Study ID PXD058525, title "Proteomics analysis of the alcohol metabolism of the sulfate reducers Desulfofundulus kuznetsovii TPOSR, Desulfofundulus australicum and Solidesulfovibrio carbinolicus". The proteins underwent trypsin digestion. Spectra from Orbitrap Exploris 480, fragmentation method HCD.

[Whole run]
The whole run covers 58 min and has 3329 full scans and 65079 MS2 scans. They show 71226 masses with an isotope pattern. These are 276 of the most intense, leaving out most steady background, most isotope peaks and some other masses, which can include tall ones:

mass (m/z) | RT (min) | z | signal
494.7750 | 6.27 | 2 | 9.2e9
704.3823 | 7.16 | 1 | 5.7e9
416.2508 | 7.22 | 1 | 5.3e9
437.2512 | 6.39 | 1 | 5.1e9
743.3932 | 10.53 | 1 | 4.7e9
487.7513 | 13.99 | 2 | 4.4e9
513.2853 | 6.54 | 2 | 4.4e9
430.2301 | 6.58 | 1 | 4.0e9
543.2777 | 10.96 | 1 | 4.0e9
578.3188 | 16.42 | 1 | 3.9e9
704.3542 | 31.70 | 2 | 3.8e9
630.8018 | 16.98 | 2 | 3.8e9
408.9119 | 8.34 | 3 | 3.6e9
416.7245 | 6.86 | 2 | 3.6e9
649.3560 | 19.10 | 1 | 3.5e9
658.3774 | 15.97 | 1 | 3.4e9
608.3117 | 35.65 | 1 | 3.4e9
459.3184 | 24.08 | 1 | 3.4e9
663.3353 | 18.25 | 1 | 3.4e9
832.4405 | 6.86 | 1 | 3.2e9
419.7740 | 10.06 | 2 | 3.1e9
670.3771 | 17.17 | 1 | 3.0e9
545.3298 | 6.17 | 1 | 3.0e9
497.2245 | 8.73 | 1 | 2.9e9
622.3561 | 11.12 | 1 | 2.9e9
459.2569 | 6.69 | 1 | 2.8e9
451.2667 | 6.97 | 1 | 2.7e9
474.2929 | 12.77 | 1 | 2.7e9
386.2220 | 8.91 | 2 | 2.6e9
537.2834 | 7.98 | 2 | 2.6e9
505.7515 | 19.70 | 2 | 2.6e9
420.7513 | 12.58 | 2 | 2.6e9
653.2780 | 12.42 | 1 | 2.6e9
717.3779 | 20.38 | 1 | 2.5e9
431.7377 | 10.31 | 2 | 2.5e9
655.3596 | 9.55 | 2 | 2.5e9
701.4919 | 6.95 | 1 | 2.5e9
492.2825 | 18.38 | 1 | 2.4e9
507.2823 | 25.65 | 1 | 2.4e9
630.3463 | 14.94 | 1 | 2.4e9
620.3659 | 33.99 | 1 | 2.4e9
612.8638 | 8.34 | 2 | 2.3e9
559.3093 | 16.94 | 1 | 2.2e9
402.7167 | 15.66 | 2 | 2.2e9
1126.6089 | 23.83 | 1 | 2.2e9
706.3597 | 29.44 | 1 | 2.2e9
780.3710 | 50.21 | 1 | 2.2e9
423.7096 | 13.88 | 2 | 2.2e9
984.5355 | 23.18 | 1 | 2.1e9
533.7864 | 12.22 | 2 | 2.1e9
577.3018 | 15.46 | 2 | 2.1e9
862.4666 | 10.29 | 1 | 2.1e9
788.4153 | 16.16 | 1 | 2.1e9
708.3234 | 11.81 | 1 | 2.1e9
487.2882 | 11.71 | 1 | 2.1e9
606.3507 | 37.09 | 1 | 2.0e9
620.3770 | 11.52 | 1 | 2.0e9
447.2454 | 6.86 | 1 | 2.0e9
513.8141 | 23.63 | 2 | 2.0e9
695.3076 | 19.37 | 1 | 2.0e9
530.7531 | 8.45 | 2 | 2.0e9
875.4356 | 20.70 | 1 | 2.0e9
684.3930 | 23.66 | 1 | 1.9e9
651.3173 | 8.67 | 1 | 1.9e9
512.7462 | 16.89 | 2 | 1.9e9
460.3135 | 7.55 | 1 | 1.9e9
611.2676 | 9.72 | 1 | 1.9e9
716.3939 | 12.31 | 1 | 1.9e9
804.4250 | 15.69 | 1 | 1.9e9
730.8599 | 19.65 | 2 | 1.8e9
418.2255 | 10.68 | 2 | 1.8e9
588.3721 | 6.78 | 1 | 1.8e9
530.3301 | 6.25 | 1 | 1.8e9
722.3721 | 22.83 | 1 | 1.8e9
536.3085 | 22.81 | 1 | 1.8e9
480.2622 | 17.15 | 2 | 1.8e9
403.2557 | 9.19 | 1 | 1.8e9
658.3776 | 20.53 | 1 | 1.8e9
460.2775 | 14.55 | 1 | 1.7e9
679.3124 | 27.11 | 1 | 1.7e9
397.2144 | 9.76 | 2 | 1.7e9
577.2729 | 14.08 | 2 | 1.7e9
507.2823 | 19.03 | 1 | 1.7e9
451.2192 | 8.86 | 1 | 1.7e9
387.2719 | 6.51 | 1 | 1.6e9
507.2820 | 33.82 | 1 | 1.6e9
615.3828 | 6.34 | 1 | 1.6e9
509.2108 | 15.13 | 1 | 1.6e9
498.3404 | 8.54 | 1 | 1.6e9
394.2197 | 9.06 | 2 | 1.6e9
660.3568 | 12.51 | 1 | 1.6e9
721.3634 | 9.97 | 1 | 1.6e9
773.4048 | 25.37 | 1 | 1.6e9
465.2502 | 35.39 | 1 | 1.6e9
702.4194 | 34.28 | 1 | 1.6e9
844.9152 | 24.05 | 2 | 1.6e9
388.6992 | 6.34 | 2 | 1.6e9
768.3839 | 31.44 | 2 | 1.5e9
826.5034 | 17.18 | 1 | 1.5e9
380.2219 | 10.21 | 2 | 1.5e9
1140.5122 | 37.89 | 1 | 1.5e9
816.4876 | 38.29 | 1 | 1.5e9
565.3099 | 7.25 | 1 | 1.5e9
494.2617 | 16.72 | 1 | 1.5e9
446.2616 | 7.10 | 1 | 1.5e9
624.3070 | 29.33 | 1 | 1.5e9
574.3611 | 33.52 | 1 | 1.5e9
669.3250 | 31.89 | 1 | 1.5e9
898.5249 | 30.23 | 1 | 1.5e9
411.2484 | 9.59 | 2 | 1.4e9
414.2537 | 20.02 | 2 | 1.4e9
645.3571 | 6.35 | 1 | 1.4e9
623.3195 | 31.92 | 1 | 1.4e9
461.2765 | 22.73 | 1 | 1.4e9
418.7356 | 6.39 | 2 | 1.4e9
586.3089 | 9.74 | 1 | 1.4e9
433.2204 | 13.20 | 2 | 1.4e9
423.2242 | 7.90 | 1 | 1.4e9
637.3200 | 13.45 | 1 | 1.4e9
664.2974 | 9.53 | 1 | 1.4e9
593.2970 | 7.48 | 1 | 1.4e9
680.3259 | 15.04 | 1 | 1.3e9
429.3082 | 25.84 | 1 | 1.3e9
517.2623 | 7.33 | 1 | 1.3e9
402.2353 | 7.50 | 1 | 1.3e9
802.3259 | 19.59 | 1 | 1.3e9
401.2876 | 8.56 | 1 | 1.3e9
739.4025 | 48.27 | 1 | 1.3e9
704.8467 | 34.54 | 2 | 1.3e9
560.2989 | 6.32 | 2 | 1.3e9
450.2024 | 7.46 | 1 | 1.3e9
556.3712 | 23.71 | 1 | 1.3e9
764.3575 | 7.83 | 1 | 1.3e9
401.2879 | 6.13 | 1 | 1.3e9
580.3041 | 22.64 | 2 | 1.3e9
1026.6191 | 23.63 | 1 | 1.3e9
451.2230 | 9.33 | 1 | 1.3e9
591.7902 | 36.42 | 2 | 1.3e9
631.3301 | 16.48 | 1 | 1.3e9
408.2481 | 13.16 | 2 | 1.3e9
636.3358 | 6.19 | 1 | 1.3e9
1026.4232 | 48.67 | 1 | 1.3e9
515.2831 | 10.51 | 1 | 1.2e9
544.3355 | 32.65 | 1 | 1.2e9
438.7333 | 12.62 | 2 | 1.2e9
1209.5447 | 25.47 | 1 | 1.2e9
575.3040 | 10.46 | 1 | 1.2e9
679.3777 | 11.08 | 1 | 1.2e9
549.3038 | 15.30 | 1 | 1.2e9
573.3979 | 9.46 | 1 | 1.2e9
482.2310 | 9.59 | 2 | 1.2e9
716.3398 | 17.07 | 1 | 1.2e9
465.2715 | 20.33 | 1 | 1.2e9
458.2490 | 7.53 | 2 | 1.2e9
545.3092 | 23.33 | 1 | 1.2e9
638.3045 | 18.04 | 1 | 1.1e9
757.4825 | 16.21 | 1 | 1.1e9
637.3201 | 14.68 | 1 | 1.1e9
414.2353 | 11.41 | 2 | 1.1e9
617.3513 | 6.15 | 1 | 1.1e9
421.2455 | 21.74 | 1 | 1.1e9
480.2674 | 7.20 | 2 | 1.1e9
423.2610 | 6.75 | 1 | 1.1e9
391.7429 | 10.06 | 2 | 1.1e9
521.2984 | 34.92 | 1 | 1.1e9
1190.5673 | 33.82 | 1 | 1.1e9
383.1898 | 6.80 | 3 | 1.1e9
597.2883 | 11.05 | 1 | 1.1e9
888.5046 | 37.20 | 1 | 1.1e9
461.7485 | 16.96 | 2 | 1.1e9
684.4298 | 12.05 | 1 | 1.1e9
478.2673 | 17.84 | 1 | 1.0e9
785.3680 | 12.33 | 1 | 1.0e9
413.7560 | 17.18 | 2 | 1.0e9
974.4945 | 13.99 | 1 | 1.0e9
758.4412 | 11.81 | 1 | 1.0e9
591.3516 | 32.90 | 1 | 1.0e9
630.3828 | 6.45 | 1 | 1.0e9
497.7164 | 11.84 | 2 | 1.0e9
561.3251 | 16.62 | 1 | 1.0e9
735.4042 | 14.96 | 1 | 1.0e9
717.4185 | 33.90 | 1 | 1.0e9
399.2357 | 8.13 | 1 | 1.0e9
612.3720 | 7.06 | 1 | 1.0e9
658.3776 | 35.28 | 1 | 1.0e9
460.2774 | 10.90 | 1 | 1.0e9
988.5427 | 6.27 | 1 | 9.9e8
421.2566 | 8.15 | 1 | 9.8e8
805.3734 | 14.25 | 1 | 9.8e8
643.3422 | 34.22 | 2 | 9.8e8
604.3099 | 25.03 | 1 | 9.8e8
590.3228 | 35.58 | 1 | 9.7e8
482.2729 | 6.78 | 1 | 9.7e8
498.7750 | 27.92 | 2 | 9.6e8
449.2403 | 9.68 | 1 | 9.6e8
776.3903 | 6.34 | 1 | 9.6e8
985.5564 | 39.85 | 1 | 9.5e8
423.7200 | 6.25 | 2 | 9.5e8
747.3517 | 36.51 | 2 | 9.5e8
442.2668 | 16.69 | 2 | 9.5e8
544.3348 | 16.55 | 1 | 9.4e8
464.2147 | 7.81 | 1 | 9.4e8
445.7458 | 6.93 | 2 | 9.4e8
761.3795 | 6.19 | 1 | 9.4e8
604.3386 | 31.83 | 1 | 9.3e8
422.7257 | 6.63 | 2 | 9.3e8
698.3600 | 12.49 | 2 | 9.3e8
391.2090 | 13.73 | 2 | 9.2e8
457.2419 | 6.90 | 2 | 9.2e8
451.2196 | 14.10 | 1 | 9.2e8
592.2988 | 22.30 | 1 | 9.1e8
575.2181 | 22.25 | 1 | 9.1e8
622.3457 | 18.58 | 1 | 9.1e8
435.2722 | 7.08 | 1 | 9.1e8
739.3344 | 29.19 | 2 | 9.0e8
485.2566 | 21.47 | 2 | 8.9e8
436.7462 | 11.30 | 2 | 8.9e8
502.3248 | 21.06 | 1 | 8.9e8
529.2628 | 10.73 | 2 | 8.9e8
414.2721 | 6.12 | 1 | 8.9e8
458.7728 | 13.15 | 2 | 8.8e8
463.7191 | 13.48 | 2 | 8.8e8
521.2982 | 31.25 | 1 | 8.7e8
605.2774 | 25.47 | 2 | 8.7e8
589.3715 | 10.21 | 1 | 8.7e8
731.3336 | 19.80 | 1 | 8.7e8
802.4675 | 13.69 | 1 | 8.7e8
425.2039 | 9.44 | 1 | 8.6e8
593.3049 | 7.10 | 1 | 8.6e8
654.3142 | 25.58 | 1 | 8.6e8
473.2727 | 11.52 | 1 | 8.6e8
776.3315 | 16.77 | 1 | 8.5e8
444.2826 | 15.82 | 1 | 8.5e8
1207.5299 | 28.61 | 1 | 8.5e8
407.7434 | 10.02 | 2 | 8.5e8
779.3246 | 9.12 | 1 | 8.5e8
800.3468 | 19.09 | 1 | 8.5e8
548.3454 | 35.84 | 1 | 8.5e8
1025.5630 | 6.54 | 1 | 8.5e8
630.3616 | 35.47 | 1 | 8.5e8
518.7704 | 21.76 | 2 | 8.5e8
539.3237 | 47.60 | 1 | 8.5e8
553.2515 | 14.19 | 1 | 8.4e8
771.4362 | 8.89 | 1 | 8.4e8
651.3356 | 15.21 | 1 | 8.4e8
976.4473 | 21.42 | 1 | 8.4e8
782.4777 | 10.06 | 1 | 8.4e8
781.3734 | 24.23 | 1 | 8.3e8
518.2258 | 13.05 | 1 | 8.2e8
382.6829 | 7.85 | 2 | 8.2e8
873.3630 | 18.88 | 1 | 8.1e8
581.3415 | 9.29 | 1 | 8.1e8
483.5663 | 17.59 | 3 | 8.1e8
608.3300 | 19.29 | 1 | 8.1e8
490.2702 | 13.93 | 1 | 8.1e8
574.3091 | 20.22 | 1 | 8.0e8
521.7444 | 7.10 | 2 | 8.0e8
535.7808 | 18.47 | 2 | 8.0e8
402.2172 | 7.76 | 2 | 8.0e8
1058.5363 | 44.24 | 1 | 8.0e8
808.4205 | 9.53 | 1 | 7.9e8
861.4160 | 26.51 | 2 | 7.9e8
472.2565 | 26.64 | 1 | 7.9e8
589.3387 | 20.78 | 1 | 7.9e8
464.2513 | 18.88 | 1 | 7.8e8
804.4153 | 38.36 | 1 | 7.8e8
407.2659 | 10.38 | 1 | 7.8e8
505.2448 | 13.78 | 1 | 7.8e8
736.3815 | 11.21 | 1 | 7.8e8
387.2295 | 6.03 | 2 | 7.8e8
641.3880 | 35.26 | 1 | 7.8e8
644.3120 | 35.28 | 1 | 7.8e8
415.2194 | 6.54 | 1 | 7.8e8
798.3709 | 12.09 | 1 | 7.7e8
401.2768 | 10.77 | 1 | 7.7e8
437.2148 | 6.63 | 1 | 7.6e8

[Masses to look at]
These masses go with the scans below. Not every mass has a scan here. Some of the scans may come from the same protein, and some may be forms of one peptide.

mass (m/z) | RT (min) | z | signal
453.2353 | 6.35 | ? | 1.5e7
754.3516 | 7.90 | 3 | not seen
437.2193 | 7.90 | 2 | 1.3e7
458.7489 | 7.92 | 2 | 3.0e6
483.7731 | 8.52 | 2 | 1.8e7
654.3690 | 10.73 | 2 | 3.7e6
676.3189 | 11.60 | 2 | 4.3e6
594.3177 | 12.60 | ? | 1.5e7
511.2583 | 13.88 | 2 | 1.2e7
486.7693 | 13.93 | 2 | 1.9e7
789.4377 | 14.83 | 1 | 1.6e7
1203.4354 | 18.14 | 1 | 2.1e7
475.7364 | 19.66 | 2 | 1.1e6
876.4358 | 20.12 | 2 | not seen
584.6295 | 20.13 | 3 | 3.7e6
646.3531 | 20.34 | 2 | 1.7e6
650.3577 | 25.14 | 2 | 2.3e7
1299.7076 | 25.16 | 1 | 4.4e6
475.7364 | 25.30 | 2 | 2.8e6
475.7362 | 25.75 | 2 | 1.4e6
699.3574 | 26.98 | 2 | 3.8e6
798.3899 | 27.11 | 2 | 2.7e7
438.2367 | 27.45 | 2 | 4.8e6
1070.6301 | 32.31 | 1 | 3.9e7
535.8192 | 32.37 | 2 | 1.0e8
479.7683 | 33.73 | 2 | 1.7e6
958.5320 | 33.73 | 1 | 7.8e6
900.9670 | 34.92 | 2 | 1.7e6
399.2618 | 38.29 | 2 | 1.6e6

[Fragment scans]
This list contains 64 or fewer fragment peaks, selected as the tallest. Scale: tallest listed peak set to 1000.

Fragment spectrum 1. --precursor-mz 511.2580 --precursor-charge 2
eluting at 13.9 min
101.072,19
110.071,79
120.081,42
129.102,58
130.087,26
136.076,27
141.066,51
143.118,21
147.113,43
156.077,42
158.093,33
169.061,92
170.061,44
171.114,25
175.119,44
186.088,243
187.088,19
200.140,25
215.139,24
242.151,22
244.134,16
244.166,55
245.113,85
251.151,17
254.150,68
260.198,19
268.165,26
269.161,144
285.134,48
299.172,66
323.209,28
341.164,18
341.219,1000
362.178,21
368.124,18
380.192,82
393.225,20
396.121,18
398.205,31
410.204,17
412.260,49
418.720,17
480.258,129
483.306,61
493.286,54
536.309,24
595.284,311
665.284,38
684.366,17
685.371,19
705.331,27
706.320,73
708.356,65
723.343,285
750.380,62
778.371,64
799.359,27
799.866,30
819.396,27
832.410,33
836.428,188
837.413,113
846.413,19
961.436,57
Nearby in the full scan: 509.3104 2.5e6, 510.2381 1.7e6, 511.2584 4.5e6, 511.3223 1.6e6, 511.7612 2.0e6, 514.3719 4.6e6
Peak annotations: 175.119 (y1+ +R); 393.225 (y3+ +FA); 480.258 (y4+ +S); 595.284 (y5+ +D); 723.343 (y6+ +Q); 362.178 (y6++); 836.428 (y7+ +L); 418.720 (y7++); 186.088 (b2+ +AN); 299.172 (b3+ +L); 705.331 (y6-H2O+); 706.320 (y6-NH3+); 819.396 (y7-NH3+); 169.061 (b2-NH3+); 410.204 (b4-NH3+); 158.093 (a2+); 101.072 (immonium Q); 120.081 (immonium F)
Possible peptides:
#1 ANLQDSFAR [0.99]
Source protein: SsrA-binding protein (smpB, A0A1M6C5Y5, Desulfofundulus thermosubterraneus)

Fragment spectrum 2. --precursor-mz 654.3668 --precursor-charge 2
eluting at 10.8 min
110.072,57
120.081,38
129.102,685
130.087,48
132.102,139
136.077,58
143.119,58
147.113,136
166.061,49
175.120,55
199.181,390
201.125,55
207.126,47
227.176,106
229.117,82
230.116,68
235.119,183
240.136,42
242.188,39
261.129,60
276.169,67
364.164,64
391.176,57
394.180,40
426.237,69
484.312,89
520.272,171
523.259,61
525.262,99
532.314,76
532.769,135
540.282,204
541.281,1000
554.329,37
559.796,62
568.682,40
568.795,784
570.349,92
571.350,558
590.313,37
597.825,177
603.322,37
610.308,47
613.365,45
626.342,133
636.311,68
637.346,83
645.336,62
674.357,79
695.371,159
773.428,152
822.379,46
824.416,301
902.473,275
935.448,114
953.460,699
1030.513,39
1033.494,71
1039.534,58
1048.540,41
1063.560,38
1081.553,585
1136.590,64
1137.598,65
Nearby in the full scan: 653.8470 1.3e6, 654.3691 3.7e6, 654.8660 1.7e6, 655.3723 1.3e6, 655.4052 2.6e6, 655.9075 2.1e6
Peak annotations: 147.113 (y1+ +K); 532.314 (y5+); 695.371 (y6+ +Y); 824.416 (y7+ +E); 953.460 (y8+ +E); 1081.553 (y9+ +K); 541.281 (y9++); 597.825 (y10++ +L); 227.176 (b2+ +LL); 484.312 (b4+ +KE); 1048.540 (b9+); 129.102 (y1-H2O+); 130.087 (y1-NH3+); 242.188 (y2-H2O+); 935.448 (y8-H2O+); 532.769 (y9-NH3++); 1030.513 (b9-H2O+); 199.181 (a2+); 201.125 (int. SI); 136.077 (immonium Y)
Possible peptides:
#1 LLKEEYANSIK [0.99]
Source protein: Copper amine oxidase N-terminal domain-containing protein (SAMN02745218_01832, A0A1M5A8U2, Desulfofundulus australicus)

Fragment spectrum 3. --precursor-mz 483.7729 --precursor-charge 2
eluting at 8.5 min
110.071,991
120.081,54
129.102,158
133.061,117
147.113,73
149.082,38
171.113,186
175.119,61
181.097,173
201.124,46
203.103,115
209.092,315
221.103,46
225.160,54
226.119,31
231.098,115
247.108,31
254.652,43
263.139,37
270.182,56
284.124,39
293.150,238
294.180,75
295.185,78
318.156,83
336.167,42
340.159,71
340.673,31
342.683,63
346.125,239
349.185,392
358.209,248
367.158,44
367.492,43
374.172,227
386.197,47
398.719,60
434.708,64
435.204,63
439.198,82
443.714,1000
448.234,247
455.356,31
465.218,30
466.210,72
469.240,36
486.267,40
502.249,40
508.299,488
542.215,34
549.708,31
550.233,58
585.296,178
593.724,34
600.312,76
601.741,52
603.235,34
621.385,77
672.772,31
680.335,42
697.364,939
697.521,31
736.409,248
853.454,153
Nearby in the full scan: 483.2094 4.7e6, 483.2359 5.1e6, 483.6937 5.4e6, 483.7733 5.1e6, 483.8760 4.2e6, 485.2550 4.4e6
Peak annotations: 147.113 (y1+ +K); 358.209 (y4+ +PGG); 486.267 (y5+ +Q); 600.312 (y6+ +N); 697.364 (y7+ +P); 349.185 (y7++); 398.719 (y8++ +V); 853.454 (y9+ +G); 171.113 (b2+ +IG); 270.182 (b3+ +V); 129.102 (y1-H2O+); 469.240 (y5-NH3+); 680.335 (y7-NH3+); 340.673 (y7-NH3++); 340.159 (int. PNQ)
Possible peptides:
#1 IGVPNQPGGK [0.98]
Source protein: Copper amine oxidase N-terminal domain-containing protein (SAMN02745218_01832, A0A1M5A8U2, Desulfofundulus australicus)

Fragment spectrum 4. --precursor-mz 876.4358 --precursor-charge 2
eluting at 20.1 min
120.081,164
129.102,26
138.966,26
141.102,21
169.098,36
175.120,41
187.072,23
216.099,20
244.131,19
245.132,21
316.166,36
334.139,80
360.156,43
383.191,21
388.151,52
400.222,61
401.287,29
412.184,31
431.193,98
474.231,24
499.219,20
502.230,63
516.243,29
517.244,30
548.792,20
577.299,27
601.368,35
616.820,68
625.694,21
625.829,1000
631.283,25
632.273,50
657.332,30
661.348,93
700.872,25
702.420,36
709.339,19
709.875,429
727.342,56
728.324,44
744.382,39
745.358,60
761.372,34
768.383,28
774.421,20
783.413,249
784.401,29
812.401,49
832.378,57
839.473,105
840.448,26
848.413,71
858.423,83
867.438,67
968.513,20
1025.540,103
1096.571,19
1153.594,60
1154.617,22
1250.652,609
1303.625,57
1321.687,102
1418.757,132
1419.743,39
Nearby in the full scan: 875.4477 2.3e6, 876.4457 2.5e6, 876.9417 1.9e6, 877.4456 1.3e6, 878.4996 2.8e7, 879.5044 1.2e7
Peak annotations: 175.120 (y1+ +R); 401.287 (y3+ +IL); 601.368 (y5+ +AE); 702.420 (y6+ +T); 839.473 (y7+ +H); 968.513 (y8+ +E); 1025.540 (y9+ +G); 1096.571 (y10+ +A); 548.792 (y10++); 1153.594 (y11+ +G); 577.299 (y11++); 1250.652 (y12+ +P); 625.829 (y12++); 1321.687 (y13+ +A); 661.348 (y13++); 1418.757 (y14+ +P); 709.875 (y14++); 783.413 (y15++ +F); 187.072 (b2+ +AD); 334.139 (b3+ +F); 431.193 (b4+ +P); 502.230 (b5+ +A); 727.342 (b8+ +PGA); 616.820 (y12-H2O++); 700.872 (y14-H2O++); 709.339 (b8-H2O+); 867.438 (precursor-H2O++); 141.102 (int. PA-CO); 169.098 (int. PA); 316.166 (int. FPA); 360.156 (int. DFP); 412.184 (int. PGAGE); 120.081 (immonium F)
Possible peptides:
#1 ADFPAPGAGEHTAEILR [0.90]
Source protein: Crotonobetainyl-CoA:carnitine CoA-transferase CaiB (SAMN02745219_00381, A0A1M6BBY9, Desulfofundulus thermosubterraneus)

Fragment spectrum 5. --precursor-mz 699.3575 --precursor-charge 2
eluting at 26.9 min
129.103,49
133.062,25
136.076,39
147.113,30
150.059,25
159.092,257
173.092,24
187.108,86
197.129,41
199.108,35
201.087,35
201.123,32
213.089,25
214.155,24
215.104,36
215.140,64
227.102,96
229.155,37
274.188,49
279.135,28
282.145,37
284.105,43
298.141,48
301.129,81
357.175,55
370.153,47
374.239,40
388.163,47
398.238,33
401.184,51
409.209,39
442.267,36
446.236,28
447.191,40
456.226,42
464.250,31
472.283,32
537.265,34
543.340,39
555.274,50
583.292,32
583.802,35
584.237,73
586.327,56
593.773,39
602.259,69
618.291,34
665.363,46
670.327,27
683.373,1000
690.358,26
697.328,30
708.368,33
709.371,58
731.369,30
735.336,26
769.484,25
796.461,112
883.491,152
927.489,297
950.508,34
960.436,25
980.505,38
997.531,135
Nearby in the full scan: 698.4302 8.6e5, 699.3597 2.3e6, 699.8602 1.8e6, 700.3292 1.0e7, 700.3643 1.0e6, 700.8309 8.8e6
Peak annotations: 147.113 (y1+ +K); 374.239 (y3+ +VQ); 586.327 (y5+ +PD); 683.373 (y6+ +P); 796.461 (y7+ +L); 883.491 (y8+ +S); 997.531 (y9+ +N); 215.104 (b2+ +DV); 401.184 (b3+ +W); 602.259 (b5+ +NS); 129.103 (y1-H2O+); 665.363 (y6-H2O+); 980.505 (y9-NH3+); 583.802 (y10-NH3++); 697.328 (b6-H2O+); 187.108 (a2+); 690.358 (precursor-H2O++); 201.123 (int. SL); 213.089 (int. PD); 301.129 (int. WN); 370.153 (int. WNS-H2O); 388.163 (int. WNS); 409.209 (int. PPDV); 537.265 (int. PPDVQ); 159.092 (immonium W)
Possible peptides:
#1 DVWNSLPPDVQK [0.99]
Source protein: TRAP-type C4-dicarboxylate transport system, substrate-binding protein (SAMN02745219_00230, A0A1M6APT6, Desulfofundulus thermosubterraneus)

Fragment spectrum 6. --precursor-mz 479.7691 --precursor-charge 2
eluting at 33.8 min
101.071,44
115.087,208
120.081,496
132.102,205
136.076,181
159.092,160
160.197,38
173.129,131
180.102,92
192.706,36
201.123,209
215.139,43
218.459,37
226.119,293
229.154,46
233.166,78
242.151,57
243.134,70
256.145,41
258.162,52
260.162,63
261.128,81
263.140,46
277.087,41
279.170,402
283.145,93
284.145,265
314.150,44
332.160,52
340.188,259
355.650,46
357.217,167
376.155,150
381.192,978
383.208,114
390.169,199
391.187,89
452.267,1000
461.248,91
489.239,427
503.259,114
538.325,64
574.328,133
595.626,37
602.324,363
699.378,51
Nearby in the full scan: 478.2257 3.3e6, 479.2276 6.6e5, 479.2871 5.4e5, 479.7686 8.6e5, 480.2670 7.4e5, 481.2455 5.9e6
Peak annotations: 132.102 (y1+ +L); 260.162 (y2+ +Q); 357.217 (y3+ +P); 261.128 (b2+ +LM(+15.99)); 390.169 (b3+ +E); 489.239 (b4+ +V); 602.324 (b5+ +L); 699.378 (b6+ +P); 242.151 (y2-H2O+); 243.134 (y2-NH3+); 340.188 (y3-NH3+); 538.325 (b5-CH4SO+); 574.328 (a5+); 376.155 (int. M(+15.99)EV); 101.071 (immonium Q)
Possible peptides:
#1 LM(+15.99)EVLPQL [0.95]
Source protein: Malate dehydrogenase (mdh, A0A1M6BJ77, Desulfofundulus thermosubterraneus)

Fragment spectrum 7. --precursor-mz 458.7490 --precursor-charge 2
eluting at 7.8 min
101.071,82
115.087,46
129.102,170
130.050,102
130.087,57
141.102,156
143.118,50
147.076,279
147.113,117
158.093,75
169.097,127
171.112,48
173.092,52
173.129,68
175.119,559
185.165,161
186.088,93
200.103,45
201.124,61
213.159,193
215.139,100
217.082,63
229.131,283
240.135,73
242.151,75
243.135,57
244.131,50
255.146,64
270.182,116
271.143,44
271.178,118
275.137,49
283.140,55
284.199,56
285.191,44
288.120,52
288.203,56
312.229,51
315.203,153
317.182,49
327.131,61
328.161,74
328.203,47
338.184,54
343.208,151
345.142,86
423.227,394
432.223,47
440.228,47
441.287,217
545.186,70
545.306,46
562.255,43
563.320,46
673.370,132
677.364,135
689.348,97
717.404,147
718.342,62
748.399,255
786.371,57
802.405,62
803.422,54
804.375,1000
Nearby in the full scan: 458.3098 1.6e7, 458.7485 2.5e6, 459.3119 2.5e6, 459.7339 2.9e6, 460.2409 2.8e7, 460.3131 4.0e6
Peak annotations: 147.113 (y1+ +K); 315.203 (y3+ +PA); 563.320 (y5+ +TF); 677.364 (y6+ +N); 748.399 (y7+ +A); 423.227 (y8++ +P); 169.097 (b2+ +AP); 240.135 (b3+ +A); 129.102 (y1-H2O+); 130.087 (y1-NH3+); 201.124 (y2-NH3+); 545.306 (y5-H2O+); 141.102 (a2+); 283.140 (int. PAN)
Possible peptides:
#1 APANTFPAK [0.99]
Source protein: TRAP-type C4-dicarboxylate transport system, substrate-binding protein (SAMN02745219_00230, A0A1M6APT6, Desulfofundulus thermosubterraneus)

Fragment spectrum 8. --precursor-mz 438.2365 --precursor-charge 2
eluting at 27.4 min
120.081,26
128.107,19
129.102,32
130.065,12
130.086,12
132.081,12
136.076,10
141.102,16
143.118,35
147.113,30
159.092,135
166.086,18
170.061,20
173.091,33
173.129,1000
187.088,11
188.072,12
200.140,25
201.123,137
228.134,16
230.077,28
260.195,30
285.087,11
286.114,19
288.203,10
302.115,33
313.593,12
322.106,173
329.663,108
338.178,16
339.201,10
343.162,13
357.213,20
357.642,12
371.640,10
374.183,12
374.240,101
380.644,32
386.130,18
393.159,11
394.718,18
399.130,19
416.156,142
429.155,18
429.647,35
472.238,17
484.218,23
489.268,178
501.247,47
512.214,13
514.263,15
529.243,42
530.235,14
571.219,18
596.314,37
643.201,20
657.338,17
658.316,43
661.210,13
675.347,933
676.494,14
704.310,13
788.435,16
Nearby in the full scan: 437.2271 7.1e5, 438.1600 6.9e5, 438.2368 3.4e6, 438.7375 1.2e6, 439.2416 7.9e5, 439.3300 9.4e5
Peak annotations: 147.113 (y1+ +K); 260.195 (y2+ +L); 374.240 (y3+ +N); 489.268 (y4+ +D); 675.347 (y5+ +W); 338.178 (y5++); 788.435 (y6+ +L); 394.718 (y6++); 201.123 (b2+ +SL); 129.102 (y1-H2O+); 130.086 (y1-NH3+); 357.213 (y3-NH3+); 472.238 (y4-NH3+); 657.338 (y5-H2O+); 658.316 (y5-NH3+); 329.663 (y5-NH3++); 484.218 (b4-H2O+); 173.129 (a2+); 200.140 (int. NL-CO); 228.134 (int. NL); 230.077 (int. DN); 302.115 (int. WD); 343.162 (int. DNL); 416.156 (int. WDN); 529.243 (int. LWDN); 159.092 (immonium W)
Possible peptides:
#1 SLWDNLK [0.95]
Source protein: Sporulation-control protein (SAMN02745219_00690, A0A1M6CIJ0, Desulfofundulus thermosubterraneus)

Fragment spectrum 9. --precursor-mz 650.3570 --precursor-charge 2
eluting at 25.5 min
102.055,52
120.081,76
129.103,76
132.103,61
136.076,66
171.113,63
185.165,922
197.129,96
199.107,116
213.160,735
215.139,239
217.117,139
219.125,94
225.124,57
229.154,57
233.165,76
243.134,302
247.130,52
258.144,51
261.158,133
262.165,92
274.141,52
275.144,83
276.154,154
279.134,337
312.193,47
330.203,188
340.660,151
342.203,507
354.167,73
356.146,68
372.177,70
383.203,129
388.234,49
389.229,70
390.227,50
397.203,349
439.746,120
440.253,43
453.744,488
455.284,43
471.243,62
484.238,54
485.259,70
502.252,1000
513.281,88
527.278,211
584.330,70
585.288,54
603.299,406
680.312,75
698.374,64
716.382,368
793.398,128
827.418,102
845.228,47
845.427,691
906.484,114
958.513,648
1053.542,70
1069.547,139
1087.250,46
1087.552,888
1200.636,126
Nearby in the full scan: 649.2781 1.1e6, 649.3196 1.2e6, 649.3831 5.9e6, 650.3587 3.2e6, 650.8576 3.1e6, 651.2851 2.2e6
Peak annotations: 276.154 (y2+ +EK); 502.252 (y4+ +PE); 603.299 (y5+ +T); 716.382 (y6+ +L); 845.427 (y7+ +E); 958.513 (y8+ +I); 1087.552 (y9+ +E); 1200.636 (y10+ +L); 213.160 (b2+ +VL); 342.203 (b3+ +E); 455.284 (b4+ +I); 584.330 (b5+ +E); 129.103 (y1-H2O+); 258.144 (y2-H2O+); 484.238 (y4-H2O+); 585.288 (y5-H2O+); 698.374 (y6-H2O+); 827.418 (y7-H2O+); 471.243 (y8-NH3++); 1069.547 (y9-H2O+); 185.165 (a2+); 171.113 (int. TP-CO); 197.129 (int. LT-H2O); 199.107 (int. TP); 215.139 (int. LT); 225.124 (int. LE-H2O); 243.134 (int. LE); 312.193 (int. LTP); 354.167 (int. EIE-H2O); 356.146 (int. PEE); 372.177 (int. EIE); 485.259 (int. LEIE); 102.055 (immonium E)
Possible peptides:
#1 VLEIELTPEEK [0.99]
Source protein: Malate dehydrogenase (mdh, A0A1M6BJ77, Desulfofundulus thermosubterraneus)

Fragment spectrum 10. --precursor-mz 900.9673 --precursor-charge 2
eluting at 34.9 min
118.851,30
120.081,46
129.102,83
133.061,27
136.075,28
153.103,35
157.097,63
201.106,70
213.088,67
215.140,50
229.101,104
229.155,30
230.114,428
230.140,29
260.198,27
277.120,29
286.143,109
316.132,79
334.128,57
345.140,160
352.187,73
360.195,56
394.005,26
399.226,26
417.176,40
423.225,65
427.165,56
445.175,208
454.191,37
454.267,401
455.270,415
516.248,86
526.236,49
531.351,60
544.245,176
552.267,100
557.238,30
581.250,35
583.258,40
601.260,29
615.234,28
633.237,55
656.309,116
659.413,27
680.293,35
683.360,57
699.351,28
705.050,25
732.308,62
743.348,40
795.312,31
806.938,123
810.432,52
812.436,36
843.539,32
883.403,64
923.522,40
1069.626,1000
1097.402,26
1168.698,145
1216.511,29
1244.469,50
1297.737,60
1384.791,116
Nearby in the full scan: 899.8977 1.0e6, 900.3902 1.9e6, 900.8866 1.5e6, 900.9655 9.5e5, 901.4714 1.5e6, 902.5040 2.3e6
Peak annotations: 260.198 (y2+ +IK); 531.351 (y5+ +TGI); 659.413 (y6+ +Q); 843.539 (y8+ +AL); 1069.626 (y10+ +PE); 1168.698 (y11+ +V); 1297.737 (y12+ +E); 1384.791 (y13+ +S); 806.938 (y15++ +PM); 633.237 (b6+); 732.308 (b7+ +V); 129.102 (y1-H2O+); 615.234 (b6-H2O+); 316.132 (int. PMS); 445.175 (int. PMSE); 544.245 (int. PMSEV)
Possible peptides:
#1 GMPMSEVPEALQTGIIK [0.99]
Source protein: TRAP-type C4-dicarboxylate transport system, substrate-binding protein (SAMN02745219_00230, A0A1M6APT6, Desulfofundulus thermosubterraneus)

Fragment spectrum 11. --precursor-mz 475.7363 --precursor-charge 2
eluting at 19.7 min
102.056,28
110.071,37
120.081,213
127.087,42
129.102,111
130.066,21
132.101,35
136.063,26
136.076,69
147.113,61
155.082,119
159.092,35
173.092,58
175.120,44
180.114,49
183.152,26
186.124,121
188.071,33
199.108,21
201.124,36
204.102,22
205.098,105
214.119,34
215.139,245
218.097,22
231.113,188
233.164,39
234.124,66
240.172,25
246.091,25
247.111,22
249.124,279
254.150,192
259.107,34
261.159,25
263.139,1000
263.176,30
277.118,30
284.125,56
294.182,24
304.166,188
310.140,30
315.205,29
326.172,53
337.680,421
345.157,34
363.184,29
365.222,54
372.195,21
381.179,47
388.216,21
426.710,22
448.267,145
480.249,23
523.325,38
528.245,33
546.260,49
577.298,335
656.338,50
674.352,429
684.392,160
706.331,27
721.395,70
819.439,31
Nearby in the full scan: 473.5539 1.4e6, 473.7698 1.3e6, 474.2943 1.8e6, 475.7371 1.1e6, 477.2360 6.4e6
Peak annotations: 147.113 (y1+ +K); 294.182 (y2+ +F); 365.222 (y3+ +A); 480.249 (y4+ +D); 577.298 (y5+ +P); 674.352 (y6+ +P); 337.680 (y6++); 277.118 (b2+ +EF); 129.102 (y1-H2O+); 656.338 (y6-H2O+); 259.107 (b2-H2O+); 102.056 (a1+); 249.124 (a2+); 284.125 (int. PDA); 310.140 (int. PPD); 381.179 (int. PPDA); 528.245 (int. PPDAF); 120.081 (immonium F)
Possible peptides:
#1 EFPPDAFK [0.95]
Source protein: TRAP-type C4-dicarboxylate transport system, substrate-binding protein (SAMN02745219_00230, A0A1M6APT6, Desulfofundulus thermosubterraneus)

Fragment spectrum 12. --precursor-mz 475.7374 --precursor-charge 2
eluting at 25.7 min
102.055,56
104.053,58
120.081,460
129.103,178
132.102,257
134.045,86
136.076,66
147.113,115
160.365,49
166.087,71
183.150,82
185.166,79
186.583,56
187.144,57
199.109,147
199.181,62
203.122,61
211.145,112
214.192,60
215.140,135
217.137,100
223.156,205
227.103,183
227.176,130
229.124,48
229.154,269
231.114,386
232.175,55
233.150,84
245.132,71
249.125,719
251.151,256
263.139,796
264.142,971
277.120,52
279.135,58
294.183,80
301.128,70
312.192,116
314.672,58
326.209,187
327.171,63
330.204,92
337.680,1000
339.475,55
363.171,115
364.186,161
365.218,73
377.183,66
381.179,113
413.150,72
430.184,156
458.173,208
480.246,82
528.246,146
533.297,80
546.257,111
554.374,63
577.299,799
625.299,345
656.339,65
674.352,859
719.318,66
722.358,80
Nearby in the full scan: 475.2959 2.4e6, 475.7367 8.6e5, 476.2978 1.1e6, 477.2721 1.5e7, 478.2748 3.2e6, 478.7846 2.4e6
The same precursor as scan 11, but 6 min later. The peaks in common include scan 11's b2+, y1+, y2+, y3+, y4+, y5+, y6+ and y6++.
Peak annotations: 147.113 (y1+ +K); 294.183 (y2+ +F); 365.218 (y3+ +A); 480.246 (y4+ +D); 577.299 (y5+ +P); 674.352 (y6+ +P); 337.680 (y6++); 277.120 (b2+ +EF); 129.103 (y1-H2O+); 656.339 (y6-H2O+); 102.055 (a1+); 249.125 (a2+); 381.179 (int. PPDA); 528.246 (int. PPDAF); 120.081 (immonium F)
Possible peptides:
#1 EFPPDAFK [0.90]
Source protein: TRAP-type C4-dicarboxylate transport system, substrate-binding protein (SAMN02745219_00230, A0A1M6APT6, Desulfofundulus thermosubterraneus)

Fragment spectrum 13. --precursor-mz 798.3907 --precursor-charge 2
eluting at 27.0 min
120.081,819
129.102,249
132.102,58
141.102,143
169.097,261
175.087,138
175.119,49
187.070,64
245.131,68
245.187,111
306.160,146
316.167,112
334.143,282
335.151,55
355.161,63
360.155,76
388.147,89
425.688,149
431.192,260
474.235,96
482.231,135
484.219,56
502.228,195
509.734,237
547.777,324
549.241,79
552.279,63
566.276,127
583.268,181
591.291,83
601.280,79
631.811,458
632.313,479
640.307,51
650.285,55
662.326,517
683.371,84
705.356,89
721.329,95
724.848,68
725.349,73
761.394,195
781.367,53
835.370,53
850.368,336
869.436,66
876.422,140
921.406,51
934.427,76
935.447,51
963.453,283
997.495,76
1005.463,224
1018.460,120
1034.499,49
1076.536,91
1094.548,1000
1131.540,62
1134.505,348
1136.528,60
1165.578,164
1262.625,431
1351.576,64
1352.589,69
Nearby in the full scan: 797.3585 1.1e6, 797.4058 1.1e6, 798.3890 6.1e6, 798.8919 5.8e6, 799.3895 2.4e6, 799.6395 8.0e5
Relative to scan 4, this peptide measures about 156.09 Da lighter. The peaks in common include that scan's b2+, b3+, b4+ and b5+. Moved by the same mass, divided by the ion's charge: scan 4's y7+ to 683.371 (y6+ here), y9+ to 869.436 (y8+ here), y11+ to 997.495 (y10+ here), y12+ to 1094.548 (y11+ here), y12++ to 547.777 (y11++ here).
Peak annotations: 132.102 (y1+ +L); 245.187 (y2+ +I); 683.371 (y6+); 869.436 (y8+ +GE); 997.495 (y10+ +GA); 1094.548 (y11+ +P); 547.777 (y11++); 1165.578 (y12+ +A); 1262.625 (y13+ +P); 705.356 (y14++ +F); 187.070 (b2+ +AD); 334.143 (b3+ +F); 431.192 (b4+ +P); 502.228 (b5+ +A); 1351.576 (b14+); 1076.536 (y11-H2O+); 484.219 (b5-H2O+); 474.235 (a5+); 141.102 (int. PA-CO); 169.097 (int. PA); 316.167 (int. FPA); 360.155 (int. DFP); 549.241 (int. PGAGEH); 120.081 (immonium F); 1352.589 (b14+ isotope)
Possible peptides:
#1 ADFPAPGAGEHTAEIL [0.99]
Source protein: Crotonobetainyl-CoA:carnitine CoA-transferase CaiB (SAMN02745219_00381, A0A1M6BBY9, Desulfofundulus thermosubterraneus)

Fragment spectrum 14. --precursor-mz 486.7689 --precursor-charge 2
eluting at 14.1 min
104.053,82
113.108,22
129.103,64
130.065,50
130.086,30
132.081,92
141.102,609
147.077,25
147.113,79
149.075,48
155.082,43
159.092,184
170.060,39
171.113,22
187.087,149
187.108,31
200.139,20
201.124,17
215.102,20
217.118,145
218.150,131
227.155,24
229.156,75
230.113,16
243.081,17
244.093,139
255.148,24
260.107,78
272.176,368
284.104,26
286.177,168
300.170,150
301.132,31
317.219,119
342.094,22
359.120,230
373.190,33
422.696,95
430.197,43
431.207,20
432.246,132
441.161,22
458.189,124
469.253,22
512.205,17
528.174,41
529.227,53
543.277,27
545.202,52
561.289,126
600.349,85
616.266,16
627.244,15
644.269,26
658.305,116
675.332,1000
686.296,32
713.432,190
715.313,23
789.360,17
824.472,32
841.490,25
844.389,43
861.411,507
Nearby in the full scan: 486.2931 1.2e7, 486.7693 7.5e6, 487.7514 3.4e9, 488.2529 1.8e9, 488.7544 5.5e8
Peak annotations: 272.176 (y2+ +PR); 600.349 (y5+ +ITN); 713.432 (y6+ +L); 841.490 (y7+ +Q); 260.107 (b2+ +MQ); 373.190 (b3+ +L); 255.148 (y2-NH3+); 824.472 (y7-NH3+); 243.081 (b2-NH3+); 469.253 (b4-NH3+); 104.053 (immonium M)
Possible peptides:
#1 MQLITNPR [0.90]
Source protein: Precorrin-8X methylmutase /cobalt-precorrin 8 methylmutase (SAMN02745219_00947, A0A1M6DKG9, Desulfofundulus thermosubterraneus)

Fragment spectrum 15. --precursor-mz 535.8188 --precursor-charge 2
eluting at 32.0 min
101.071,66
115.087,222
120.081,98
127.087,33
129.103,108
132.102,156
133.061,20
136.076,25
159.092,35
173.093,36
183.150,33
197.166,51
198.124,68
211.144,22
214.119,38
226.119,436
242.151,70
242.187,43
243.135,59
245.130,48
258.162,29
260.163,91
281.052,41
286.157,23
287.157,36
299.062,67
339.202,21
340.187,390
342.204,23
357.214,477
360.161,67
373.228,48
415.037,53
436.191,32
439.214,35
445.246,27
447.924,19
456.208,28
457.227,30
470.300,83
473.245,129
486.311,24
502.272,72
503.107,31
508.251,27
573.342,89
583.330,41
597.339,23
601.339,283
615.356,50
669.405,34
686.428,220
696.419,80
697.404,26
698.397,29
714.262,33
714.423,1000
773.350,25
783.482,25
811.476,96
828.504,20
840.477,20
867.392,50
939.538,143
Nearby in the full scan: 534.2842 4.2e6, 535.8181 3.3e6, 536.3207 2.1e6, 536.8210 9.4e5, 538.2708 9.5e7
Against scan 6, the neutral mass is about 112.10 Da heavier. Recurring here: that scan's y1+, y2+ and y3+. Shifted by that mass: scan 6's b2+ to 373.228 (b3+ here), b3+ to 502.272 (b4+ here), b4+ to 601.339 (b5+ here), b5+ to 714.423 (b6+ here), b6+ to 811.476 (b7+ here).
Peak annotations: 132.102 (y1+ +L); 260.163 (y2+ +Q); 357.214 (y3+ +P); 470.300 (y4+ +L); 242.187 (b2+ +KL); 373.228 (b3+ +M); 502.272 (b4+ +E); 601.339 (b5+ +V); 714.423 (b6+ +L); 811.476 (b7+ +P); 939.538 (b8+ +Q); 242.151 (y2-H2O+); 243.135 (y2-NH3+); 339.202 (y3-H2O+); 340.187 (y3-NH3+); 583.330 (b5-H2O+); 696.419 (b6-H2O+); 573.342 (a5+); 686.428 (a6+); 783.482 (a7+); 183.150 (int. LP-CO); 198.124 (int. PQ-CO); 211.144 (int. LP); 226.119 (int. PQ); 245.130 (int. LM); 342.204 (int. EVL); 360.161 (int. MEV); 473.245 (int. LMEV); 101.071 (immonium Q)
Possible peptides:
#1 KLMEVLPQL [0.99]
Source protein: Malate dehydrogenase (mdh, A0A1M6BJ77, Desulfofundulus thermosubterraneus)

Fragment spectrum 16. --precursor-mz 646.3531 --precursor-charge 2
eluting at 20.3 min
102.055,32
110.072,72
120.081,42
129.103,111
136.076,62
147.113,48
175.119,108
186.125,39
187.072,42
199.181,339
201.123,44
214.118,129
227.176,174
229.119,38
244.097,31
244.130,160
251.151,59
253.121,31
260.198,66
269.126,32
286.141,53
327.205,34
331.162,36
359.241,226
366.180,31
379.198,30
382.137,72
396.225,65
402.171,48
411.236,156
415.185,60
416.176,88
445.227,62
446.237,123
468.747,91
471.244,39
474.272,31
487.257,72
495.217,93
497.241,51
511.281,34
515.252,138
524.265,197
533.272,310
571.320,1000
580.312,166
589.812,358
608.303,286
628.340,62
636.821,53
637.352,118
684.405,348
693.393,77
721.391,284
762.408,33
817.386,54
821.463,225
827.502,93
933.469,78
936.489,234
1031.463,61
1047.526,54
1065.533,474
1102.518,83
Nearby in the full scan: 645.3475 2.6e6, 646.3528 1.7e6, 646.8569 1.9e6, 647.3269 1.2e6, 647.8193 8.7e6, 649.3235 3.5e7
Peak annotations: 175.119 (y1+ +R); 359.241 (y3+ +LA); 474.272 (y4+ +D); 571.320 (y5+ +P); 684.405 (y6+ +L); 821.463 (y7+ +H); 411.236 (y7++); 936.489 (y8+ +D); 468.747 (y8++); 1065.533 (y9+ +E); 533.272 (y9++); 589.812 (y10++ +I); 227.176 (b2+ +II); 471.244 (b4+ +ED); 608.303 (b5+ +H); 721.391 (b6+ +L); 933.469 (b8+ +PD); 1047.526 (y9-H2O+); 524.265 (y9-H2O++); 199.181 (a2+); 580.312 (a5+); 693.393 (a6+); 637.352 (precursor-H2O++); 201.123 (int. DL-CO); 229.119 (int. DL); 251.151 (int. HL); 366.180 (int. DHL); 382.137 (int. EDH); 495.217 (int. IEDH); 102.055 (immonium E); 110.072 (immonium H)
Possible peptides:
#1 IIEDHLPDLAR [0.99]
Source protein: Precorrin-8X methylmutase /cobalt-precorrin 8 methylmutase (SAMN02745219_00947, A0A1M6DKG9, Desulfofundulus thermosubterraneus)

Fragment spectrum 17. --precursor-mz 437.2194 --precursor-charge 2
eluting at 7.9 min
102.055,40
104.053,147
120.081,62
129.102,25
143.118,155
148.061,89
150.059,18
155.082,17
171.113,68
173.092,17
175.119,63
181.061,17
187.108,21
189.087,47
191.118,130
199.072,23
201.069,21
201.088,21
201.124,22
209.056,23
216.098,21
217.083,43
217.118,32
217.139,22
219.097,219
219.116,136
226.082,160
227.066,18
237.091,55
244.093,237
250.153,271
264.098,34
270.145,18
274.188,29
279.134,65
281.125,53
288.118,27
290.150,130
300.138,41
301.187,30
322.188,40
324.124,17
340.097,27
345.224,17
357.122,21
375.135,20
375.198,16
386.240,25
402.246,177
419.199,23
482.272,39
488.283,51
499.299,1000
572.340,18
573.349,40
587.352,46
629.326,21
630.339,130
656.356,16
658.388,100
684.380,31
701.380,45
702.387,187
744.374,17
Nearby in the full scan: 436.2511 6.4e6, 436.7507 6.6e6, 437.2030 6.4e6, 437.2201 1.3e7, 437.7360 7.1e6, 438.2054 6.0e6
Peak annotations: 175.119 (y1+ +R); 274.188 (y2+ +V); 345.224 (y3+ +A); 402.246 (y4+ +G); 499.299 (y5+ +P); 250.153 (y5++); 630.339 (y6+ +M); 244.093 (b2+ +EN); 375.135 (b3+ +M); 482.272 (y5-NH3+); 226.082 (b2-H2O+); 227.066 (b2-NH3+); 357.122 (b3-H2O+); 102.055 (a1+); 216.098 (a2+); 143.118 (int. AV-CO); 155.082 (int. PG); 171.113 (int. AV); 104.053 (immonium M)
Possible peptides:
#1 ENMPGAVR [0.90]
Source protein: Copper amine oxidase N-terminal domain-containing protein (SAMN02745218_01832, A0A1M5A8U2, Desulfofundulus australicus)

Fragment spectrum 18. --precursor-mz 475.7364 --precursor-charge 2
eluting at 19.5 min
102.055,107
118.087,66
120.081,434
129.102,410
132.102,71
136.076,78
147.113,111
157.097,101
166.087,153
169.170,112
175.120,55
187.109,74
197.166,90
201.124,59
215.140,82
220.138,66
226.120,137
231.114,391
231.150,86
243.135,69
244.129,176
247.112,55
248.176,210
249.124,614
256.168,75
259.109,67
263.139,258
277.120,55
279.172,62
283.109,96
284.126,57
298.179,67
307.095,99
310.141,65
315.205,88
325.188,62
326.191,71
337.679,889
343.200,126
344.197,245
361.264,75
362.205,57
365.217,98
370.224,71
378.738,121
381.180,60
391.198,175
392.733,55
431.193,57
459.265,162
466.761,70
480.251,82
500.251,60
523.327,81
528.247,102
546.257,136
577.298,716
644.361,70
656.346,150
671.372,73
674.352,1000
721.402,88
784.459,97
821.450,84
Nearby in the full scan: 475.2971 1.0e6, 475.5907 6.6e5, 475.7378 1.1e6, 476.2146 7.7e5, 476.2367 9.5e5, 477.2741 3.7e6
The same precursor as scan 11 and at about the same time. Recurring here: scan 11's b2+, y1+, y3+, y4+, y5+, y6+ and y6++.
Peak annotations: 147.113 (y1+ +K); 365.217 (y3+ +AF); 480.251 (y4+ +D); 577.298 (y5+ +P); 674.352 (y6+ +P); 337.679 (y6++); 277.120 (b2+ +EF); 129.102 (y1-H2O+); 656.346 (y6-H2O+); 259.109 (b2-H2O+); 102.055 (a1+); 249.124 (a2+); 284.126 (int. PDA); 310.141 (int. PPD); 381.180 (int. PPDA); 431.193 (int. PDAF); 528.247 (int. PPDAF); 120.081 (immonium F)
Possible peptides:
#1 EFPPDAFK [0.80]
Source protein: TRAP-type C4-dicarboxylate transport system, substrate-binding protein (SAMN02745219_00230, A0A1M6APT6, Desulfofundulus thermosubterraneus), if the peptide is right

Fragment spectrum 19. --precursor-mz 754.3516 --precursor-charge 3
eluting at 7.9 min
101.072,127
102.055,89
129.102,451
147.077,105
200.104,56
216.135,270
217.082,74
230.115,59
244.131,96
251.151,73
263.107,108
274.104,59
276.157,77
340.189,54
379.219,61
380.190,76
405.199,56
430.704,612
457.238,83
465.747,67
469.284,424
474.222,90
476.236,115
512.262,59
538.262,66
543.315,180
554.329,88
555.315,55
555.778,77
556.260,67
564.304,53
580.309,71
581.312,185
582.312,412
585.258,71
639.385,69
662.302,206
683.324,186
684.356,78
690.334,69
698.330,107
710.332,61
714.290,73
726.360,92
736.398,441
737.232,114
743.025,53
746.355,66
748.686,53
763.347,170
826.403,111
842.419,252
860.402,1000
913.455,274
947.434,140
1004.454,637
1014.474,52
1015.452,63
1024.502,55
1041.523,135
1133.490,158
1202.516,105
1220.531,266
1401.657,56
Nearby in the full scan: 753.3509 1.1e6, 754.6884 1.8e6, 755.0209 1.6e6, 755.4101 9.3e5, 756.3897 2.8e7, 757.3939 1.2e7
Peak annotations: 276.157 (y2+ +EK); 405.199 (y3+ +E); 476.236 (y4+ +A); 662.302 (y6+ +GE); 763.347 (y7+ +T); 860.402 (y8+ +P); 430.704 (y8++); 947.434 (y9+ +S); 474.222 (y9++); 1004.454 (y10+ +G); 1133.490 (y11+ +E); 1220.531 (y12+ +S); 216.135 (b2+ +SK); 555.315 (b5+ +PIE); 684.356 (b6+ +E); 842.419 (b8+ +SA); 913.455 (b9+ +A); 457.238 (b9++); 1041.523 (b10+ +Q); 1401.657 (b14+); 129.102 (y1-H2O+); 1202.516 (y12-H2O+); 1024.502 (b10-NH3+); 512.262 (b10-H2O++); 555.778 (b11-H2O++); 748.686 (precursor-NH3+++); 200.104 (int. AQ); 217.082 (int. ES); 230.115 (int. SAA); 274.104 (int. SEG); 340.189 (int. PIE); 556.260 (int. PIEES); 101.072 (immonium Q); 102.055 (immonium E)
Possible peptides:
#1 SKPIEESAAQSEGSPTGEAEEK [0.99]
Source protein: Copper amine oxidase N-terminal domain-containing protein (SAMN02745218_01832, A0A1M5A8U2, Desulfofundulus australicus)

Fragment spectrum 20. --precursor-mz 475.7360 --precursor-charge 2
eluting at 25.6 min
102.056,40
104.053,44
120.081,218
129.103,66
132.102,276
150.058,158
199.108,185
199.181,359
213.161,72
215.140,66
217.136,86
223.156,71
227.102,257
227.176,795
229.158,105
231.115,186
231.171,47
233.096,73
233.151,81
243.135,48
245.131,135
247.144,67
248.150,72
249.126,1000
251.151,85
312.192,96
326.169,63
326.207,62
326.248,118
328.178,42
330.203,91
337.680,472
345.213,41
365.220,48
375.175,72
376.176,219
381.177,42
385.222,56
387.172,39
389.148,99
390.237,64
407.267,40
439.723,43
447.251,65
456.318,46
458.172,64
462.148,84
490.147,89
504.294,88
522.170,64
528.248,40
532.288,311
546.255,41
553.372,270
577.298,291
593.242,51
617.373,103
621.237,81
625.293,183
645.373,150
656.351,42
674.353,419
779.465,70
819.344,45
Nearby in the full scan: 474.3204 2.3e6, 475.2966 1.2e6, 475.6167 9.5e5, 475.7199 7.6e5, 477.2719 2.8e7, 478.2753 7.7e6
Peak annotations: 365.220 (y3+ +AFK); 577.298 (y5+ +PD); 674.353 (y6+ +P); 337.680 (y6++); 129.103 (y1-H2O+); 656.351 (y6-H2O+); 102.056 (a1+); 249.126 (a2+); 381.177 (int. PPDA); 528.248 (int. PPDAF); 120.081 (immonium F)
Possible peptides:
#1 EFPPDAFK [0.35]
Source protein: TRAP-type C4-dicarboxylate transport system, substrate-binding protein (SAMN02745219_00230, A0A1M6APT6, Desulfofundulus thermosubterraneus), if the peptide is right

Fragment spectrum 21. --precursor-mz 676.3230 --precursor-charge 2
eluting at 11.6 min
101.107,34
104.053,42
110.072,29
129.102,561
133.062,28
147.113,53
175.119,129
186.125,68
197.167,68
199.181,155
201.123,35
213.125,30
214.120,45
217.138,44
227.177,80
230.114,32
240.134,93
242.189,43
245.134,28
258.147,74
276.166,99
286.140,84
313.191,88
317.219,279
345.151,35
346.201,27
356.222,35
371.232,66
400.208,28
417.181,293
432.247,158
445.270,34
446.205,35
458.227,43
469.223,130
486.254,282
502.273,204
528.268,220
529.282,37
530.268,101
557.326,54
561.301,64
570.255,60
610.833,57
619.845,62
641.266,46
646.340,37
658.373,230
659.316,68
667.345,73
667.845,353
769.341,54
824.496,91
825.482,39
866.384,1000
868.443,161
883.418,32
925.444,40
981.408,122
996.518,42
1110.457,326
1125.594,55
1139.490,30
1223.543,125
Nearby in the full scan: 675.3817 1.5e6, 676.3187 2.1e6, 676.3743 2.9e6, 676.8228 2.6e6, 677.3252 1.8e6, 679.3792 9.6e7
Peak annotations: 175.119 (y1+ +R); 469.223 (y3+ +YM); 641.266 (y5+ +GD); 769.341 (y7+ +GA); 866.384 (y8+ +P); 981.408 (y9+ +D); 1110.457 (y10+ +E); 1223.543 (y11+ +I); 242.189 (b2+ +KI); 371.232 (b3+ +E); 486.254 (b4+ +D); 883.418 (b9+); 101.107 (a1+); 104.053 (immonium M)
Possible peptides:
#1 KIEDPGAGDYMR [0.99]
Source protein: Crotonobetainyl-CoA:carnitine CoA-transferase CaiB (SAMN02745219_00381, A0A1M6BBY9, Desulfofundulus thermosubterraneus)

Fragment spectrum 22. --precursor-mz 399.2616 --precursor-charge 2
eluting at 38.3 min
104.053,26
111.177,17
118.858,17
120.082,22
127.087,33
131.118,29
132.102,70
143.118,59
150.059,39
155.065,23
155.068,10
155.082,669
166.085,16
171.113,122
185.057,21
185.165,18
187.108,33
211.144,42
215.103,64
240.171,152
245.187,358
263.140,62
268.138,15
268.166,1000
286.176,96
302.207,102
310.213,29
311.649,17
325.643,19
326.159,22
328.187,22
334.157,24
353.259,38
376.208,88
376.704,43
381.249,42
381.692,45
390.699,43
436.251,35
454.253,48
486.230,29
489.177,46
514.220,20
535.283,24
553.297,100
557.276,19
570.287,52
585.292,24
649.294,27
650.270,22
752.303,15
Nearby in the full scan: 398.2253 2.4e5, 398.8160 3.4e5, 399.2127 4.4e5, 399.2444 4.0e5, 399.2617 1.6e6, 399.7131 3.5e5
Peak annotations: none
Possible peptides: no confident match

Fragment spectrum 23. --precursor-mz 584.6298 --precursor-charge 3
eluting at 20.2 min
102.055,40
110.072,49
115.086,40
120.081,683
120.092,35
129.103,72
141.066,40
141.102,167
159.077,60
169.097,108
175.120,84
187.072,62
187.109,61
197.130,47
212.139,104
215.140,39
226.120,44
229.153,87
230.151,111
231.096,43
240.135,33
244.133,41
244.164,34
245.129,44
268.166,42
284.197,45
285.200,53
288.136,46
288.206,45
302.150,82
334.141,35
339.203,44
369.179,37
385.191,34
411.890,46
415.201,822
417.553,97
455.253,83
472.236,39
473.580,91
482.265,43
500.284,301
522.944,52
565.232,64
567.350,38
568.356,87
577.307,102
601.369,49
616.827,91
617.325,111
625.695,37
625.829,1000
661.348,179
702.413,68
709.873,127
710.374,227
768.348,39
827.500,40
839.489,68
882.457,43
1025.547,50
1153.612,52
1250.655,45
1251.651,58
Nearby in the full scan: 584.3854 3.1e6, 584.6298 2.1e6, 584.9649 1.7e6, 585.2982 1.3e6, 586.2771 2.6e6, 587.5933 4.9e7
Same neutral mass as scan 4, in a different charge state and at about the same time. The peaks in common include scan 4's y7+, y9+, y11+, y11++, y12+, y12++, y13++ and y14++.
Peak annotations: 175.120 (y1+ +R); 288.206 (y2+ +L); 601.369 (y5+ +AEI); 702.413 (y6+ +T); 839.489 (y7+ +H); 1025.547 (y9+ +GE); 1153.612 (y11+ +GA); 577.307 (y11++); 1250.655 (y12+ +P); 625.829 (y12++); 661.348 (y13++ +A); 709.873 (y14++ +P); 187.072 (b2+ +AD); 334.141 (b3+ +F); 616.827 (y12-H2O++); 617.325 (y12-NH3++); 159.077 (a2+); 141.102 (int. PA-CO); 169.097 (int. PA); 226.120 (int. APG); 245.129 (int. FP); 102.055 (immonium E); 110.072 (immonium H); 120.081 (immonium F); 1251.651 (y12+ isotope)
Possible peptides:
#1 ADFPAPGAGEHTAEILR [0.99]
Source protein: Crotonobetainyl-CoA:carnitine CoA-transferase CaiB (SAMN02745219_00381, A0A1M6BBY9, Desulfofundulus thermosubterraneus)

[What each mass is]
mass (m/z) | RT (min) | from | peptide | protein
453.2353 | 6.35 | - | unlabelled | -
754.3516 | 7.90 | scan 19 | SKPIEESAAQSEGSPTGEAEEK | Copper amine oxidase N-terminal domain-containing protein (A0A1M5A8U2)
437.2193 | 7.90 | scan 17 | ENMPGAVR | Copper amine oxidase N-terminal domain-containing protein (A0A1M5A8U2)
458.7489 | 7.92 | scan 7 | APANTFPAK | TRAP-type C4-dicarboxylate transport system, substrate-binding protein (A0A1M6APT6)
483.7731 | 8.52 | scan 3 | IGVPNQPGGK | Copper amine oxidase N-terminal domain-containing protein (A0A1M5A8U2)
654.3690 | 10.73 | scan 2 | LLKEEYANSIK | Copper amine oxidase N-terminal domain-containing protein (A0A1M5A8U2)
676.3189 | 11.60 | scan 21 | KIEDPGAGDYMR | Crotonobetainyl-CoA:carnitine CoA-transferase CaiB (A0A1M6BBY9)
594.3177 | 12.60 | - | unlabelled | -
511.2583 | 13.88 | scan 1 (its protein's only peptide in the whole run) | ANLQDSFAR | smpB (rests on one peptide)
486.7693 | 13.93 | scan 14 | MQLITNPR | Precorrin-8X methylmutase /cobalt-precorrin 8 methylmutase (A0A1M6DKG9)
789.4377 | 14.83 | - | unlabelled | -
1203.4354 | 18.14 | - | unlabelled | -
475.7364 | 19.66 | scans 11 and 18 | EFPPDAFK | TRAP-type C4-dicarboxylate transport system, substrate-binding protein (A0A1M6APT6)
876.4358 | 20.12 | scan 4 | ADFPAPGAGEHTAEILR | Crotonobetainyl-CoA:carnitine CoA-transferase CaiB (A0A1M6BBY9)
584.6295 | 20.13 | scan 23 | ADFPAPGAGEHTAEILR | Crotonobetainyl-CoA:carnitine CoA-transferase CaiB (A0A1M6BBY9)
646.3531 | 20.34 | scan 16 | IIEDHLPDLAR | Precorrin-8X methylmutase /cobalt-precorrin 8 methylmutase (A0A1M6DKG9)
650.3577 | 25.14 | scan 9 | VLEIELTPEEK | mdh
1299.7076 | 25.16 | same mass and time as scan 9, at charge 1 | VLEIELTPEEK | mdh
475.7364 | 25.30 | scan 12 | EFPPDAFK | TRAP-type C4-dicarboxylate transport system, substrate-binding protein (A0A1M6APT6)
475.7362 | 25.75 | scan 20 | EFPPDAFK (only a guess) | TRAP-type C4-dicarboxylate transport system, substrate-binding protein (A0A1M6APT6), if the peptide is right
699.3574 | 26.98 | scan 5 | DVWNSLPPDVQK | TRAP-type C4-dicarboxylate transport system, substrate-binding protein (A0A1M6APT6)
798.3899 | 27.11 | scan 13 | ADFPAPGAGEHTAEIL | Crotonobetainyl-CoA:carnitine CoA-transferase CaiB (A0A1M6BBY9)
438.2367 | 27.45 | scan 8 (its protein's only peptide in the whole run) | SLWDNLK | Sporulation-control protein (A0A1M6CIJ0) (rests on one peptide)
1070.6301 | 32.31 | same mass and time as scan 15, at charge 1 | KLMEVLPQL | mdh
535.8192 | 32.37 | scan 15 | KLMEVLPQL | mdh
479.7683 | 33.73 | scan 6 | LM(+15.99)EVLPQL | mdh
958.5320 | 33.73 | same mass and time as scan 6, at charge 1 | LM(+15.99)EVLPQL | mdh
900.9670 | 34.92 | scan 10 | GMPMSEVPEALQTGIIK | TRAP-type C4-dicarboxylate transport system, substrate-binding protein (A0A1M6APT6)
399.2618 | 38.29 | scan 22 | unlabelled | -

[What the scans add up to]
- Scans 2, 3, 17 and 19: 4 peptides of Copper amine oxidase N-terminal domain-containing protein (SAMN02745218_01832, A0A1M5A8U2, Desulfofundulus australicus). These scans cover residues 51-61, 474-483, 488-495 and 558-579 of its 787 residues.
- Scans 4, 13, 21 and 23: 3 peptides of Crotonobetainyl-CoA:carnitine CoA-transferase CaiB (SAMN02745219_00381, A0A1M6BBY9, Desulfofundulus thermosubterraneus). These scans cover residues 35-46 and 353-369 of its 388 residues.
- Scans 5, 7, 10, 11 and 12: 4 peptides of TRAP-type C4-dicarboxylate transport system, substrate-binding protein (SAMN02745219_00230, A0A1M6APT6, Desulfofundulus thermosubterraneus). These scans cover residues 51-59, 143-150, 201-217 and 255-266 of its 352 residues. Scans 18 and 20 may belong here too.
- Scans 6, 9 and 15: 3 peptides of Malate dehydrogenase (mdh, A0A1M6BJ77, Desulfofundulus thermosubterraneus). These scans cover residues 280-290 and 302-310 of its 310 residues.
- Scans 14 and 16: 2 peptides of Precorrin-8X methylmutase /cobalt-precorrin 8 methylmutase (SAMN02745219_00947, A0A1M6DKG9, Desulfofundulus thermosubterraneus). These scans cover residues 1-8 and 17-27 of its 206 residues.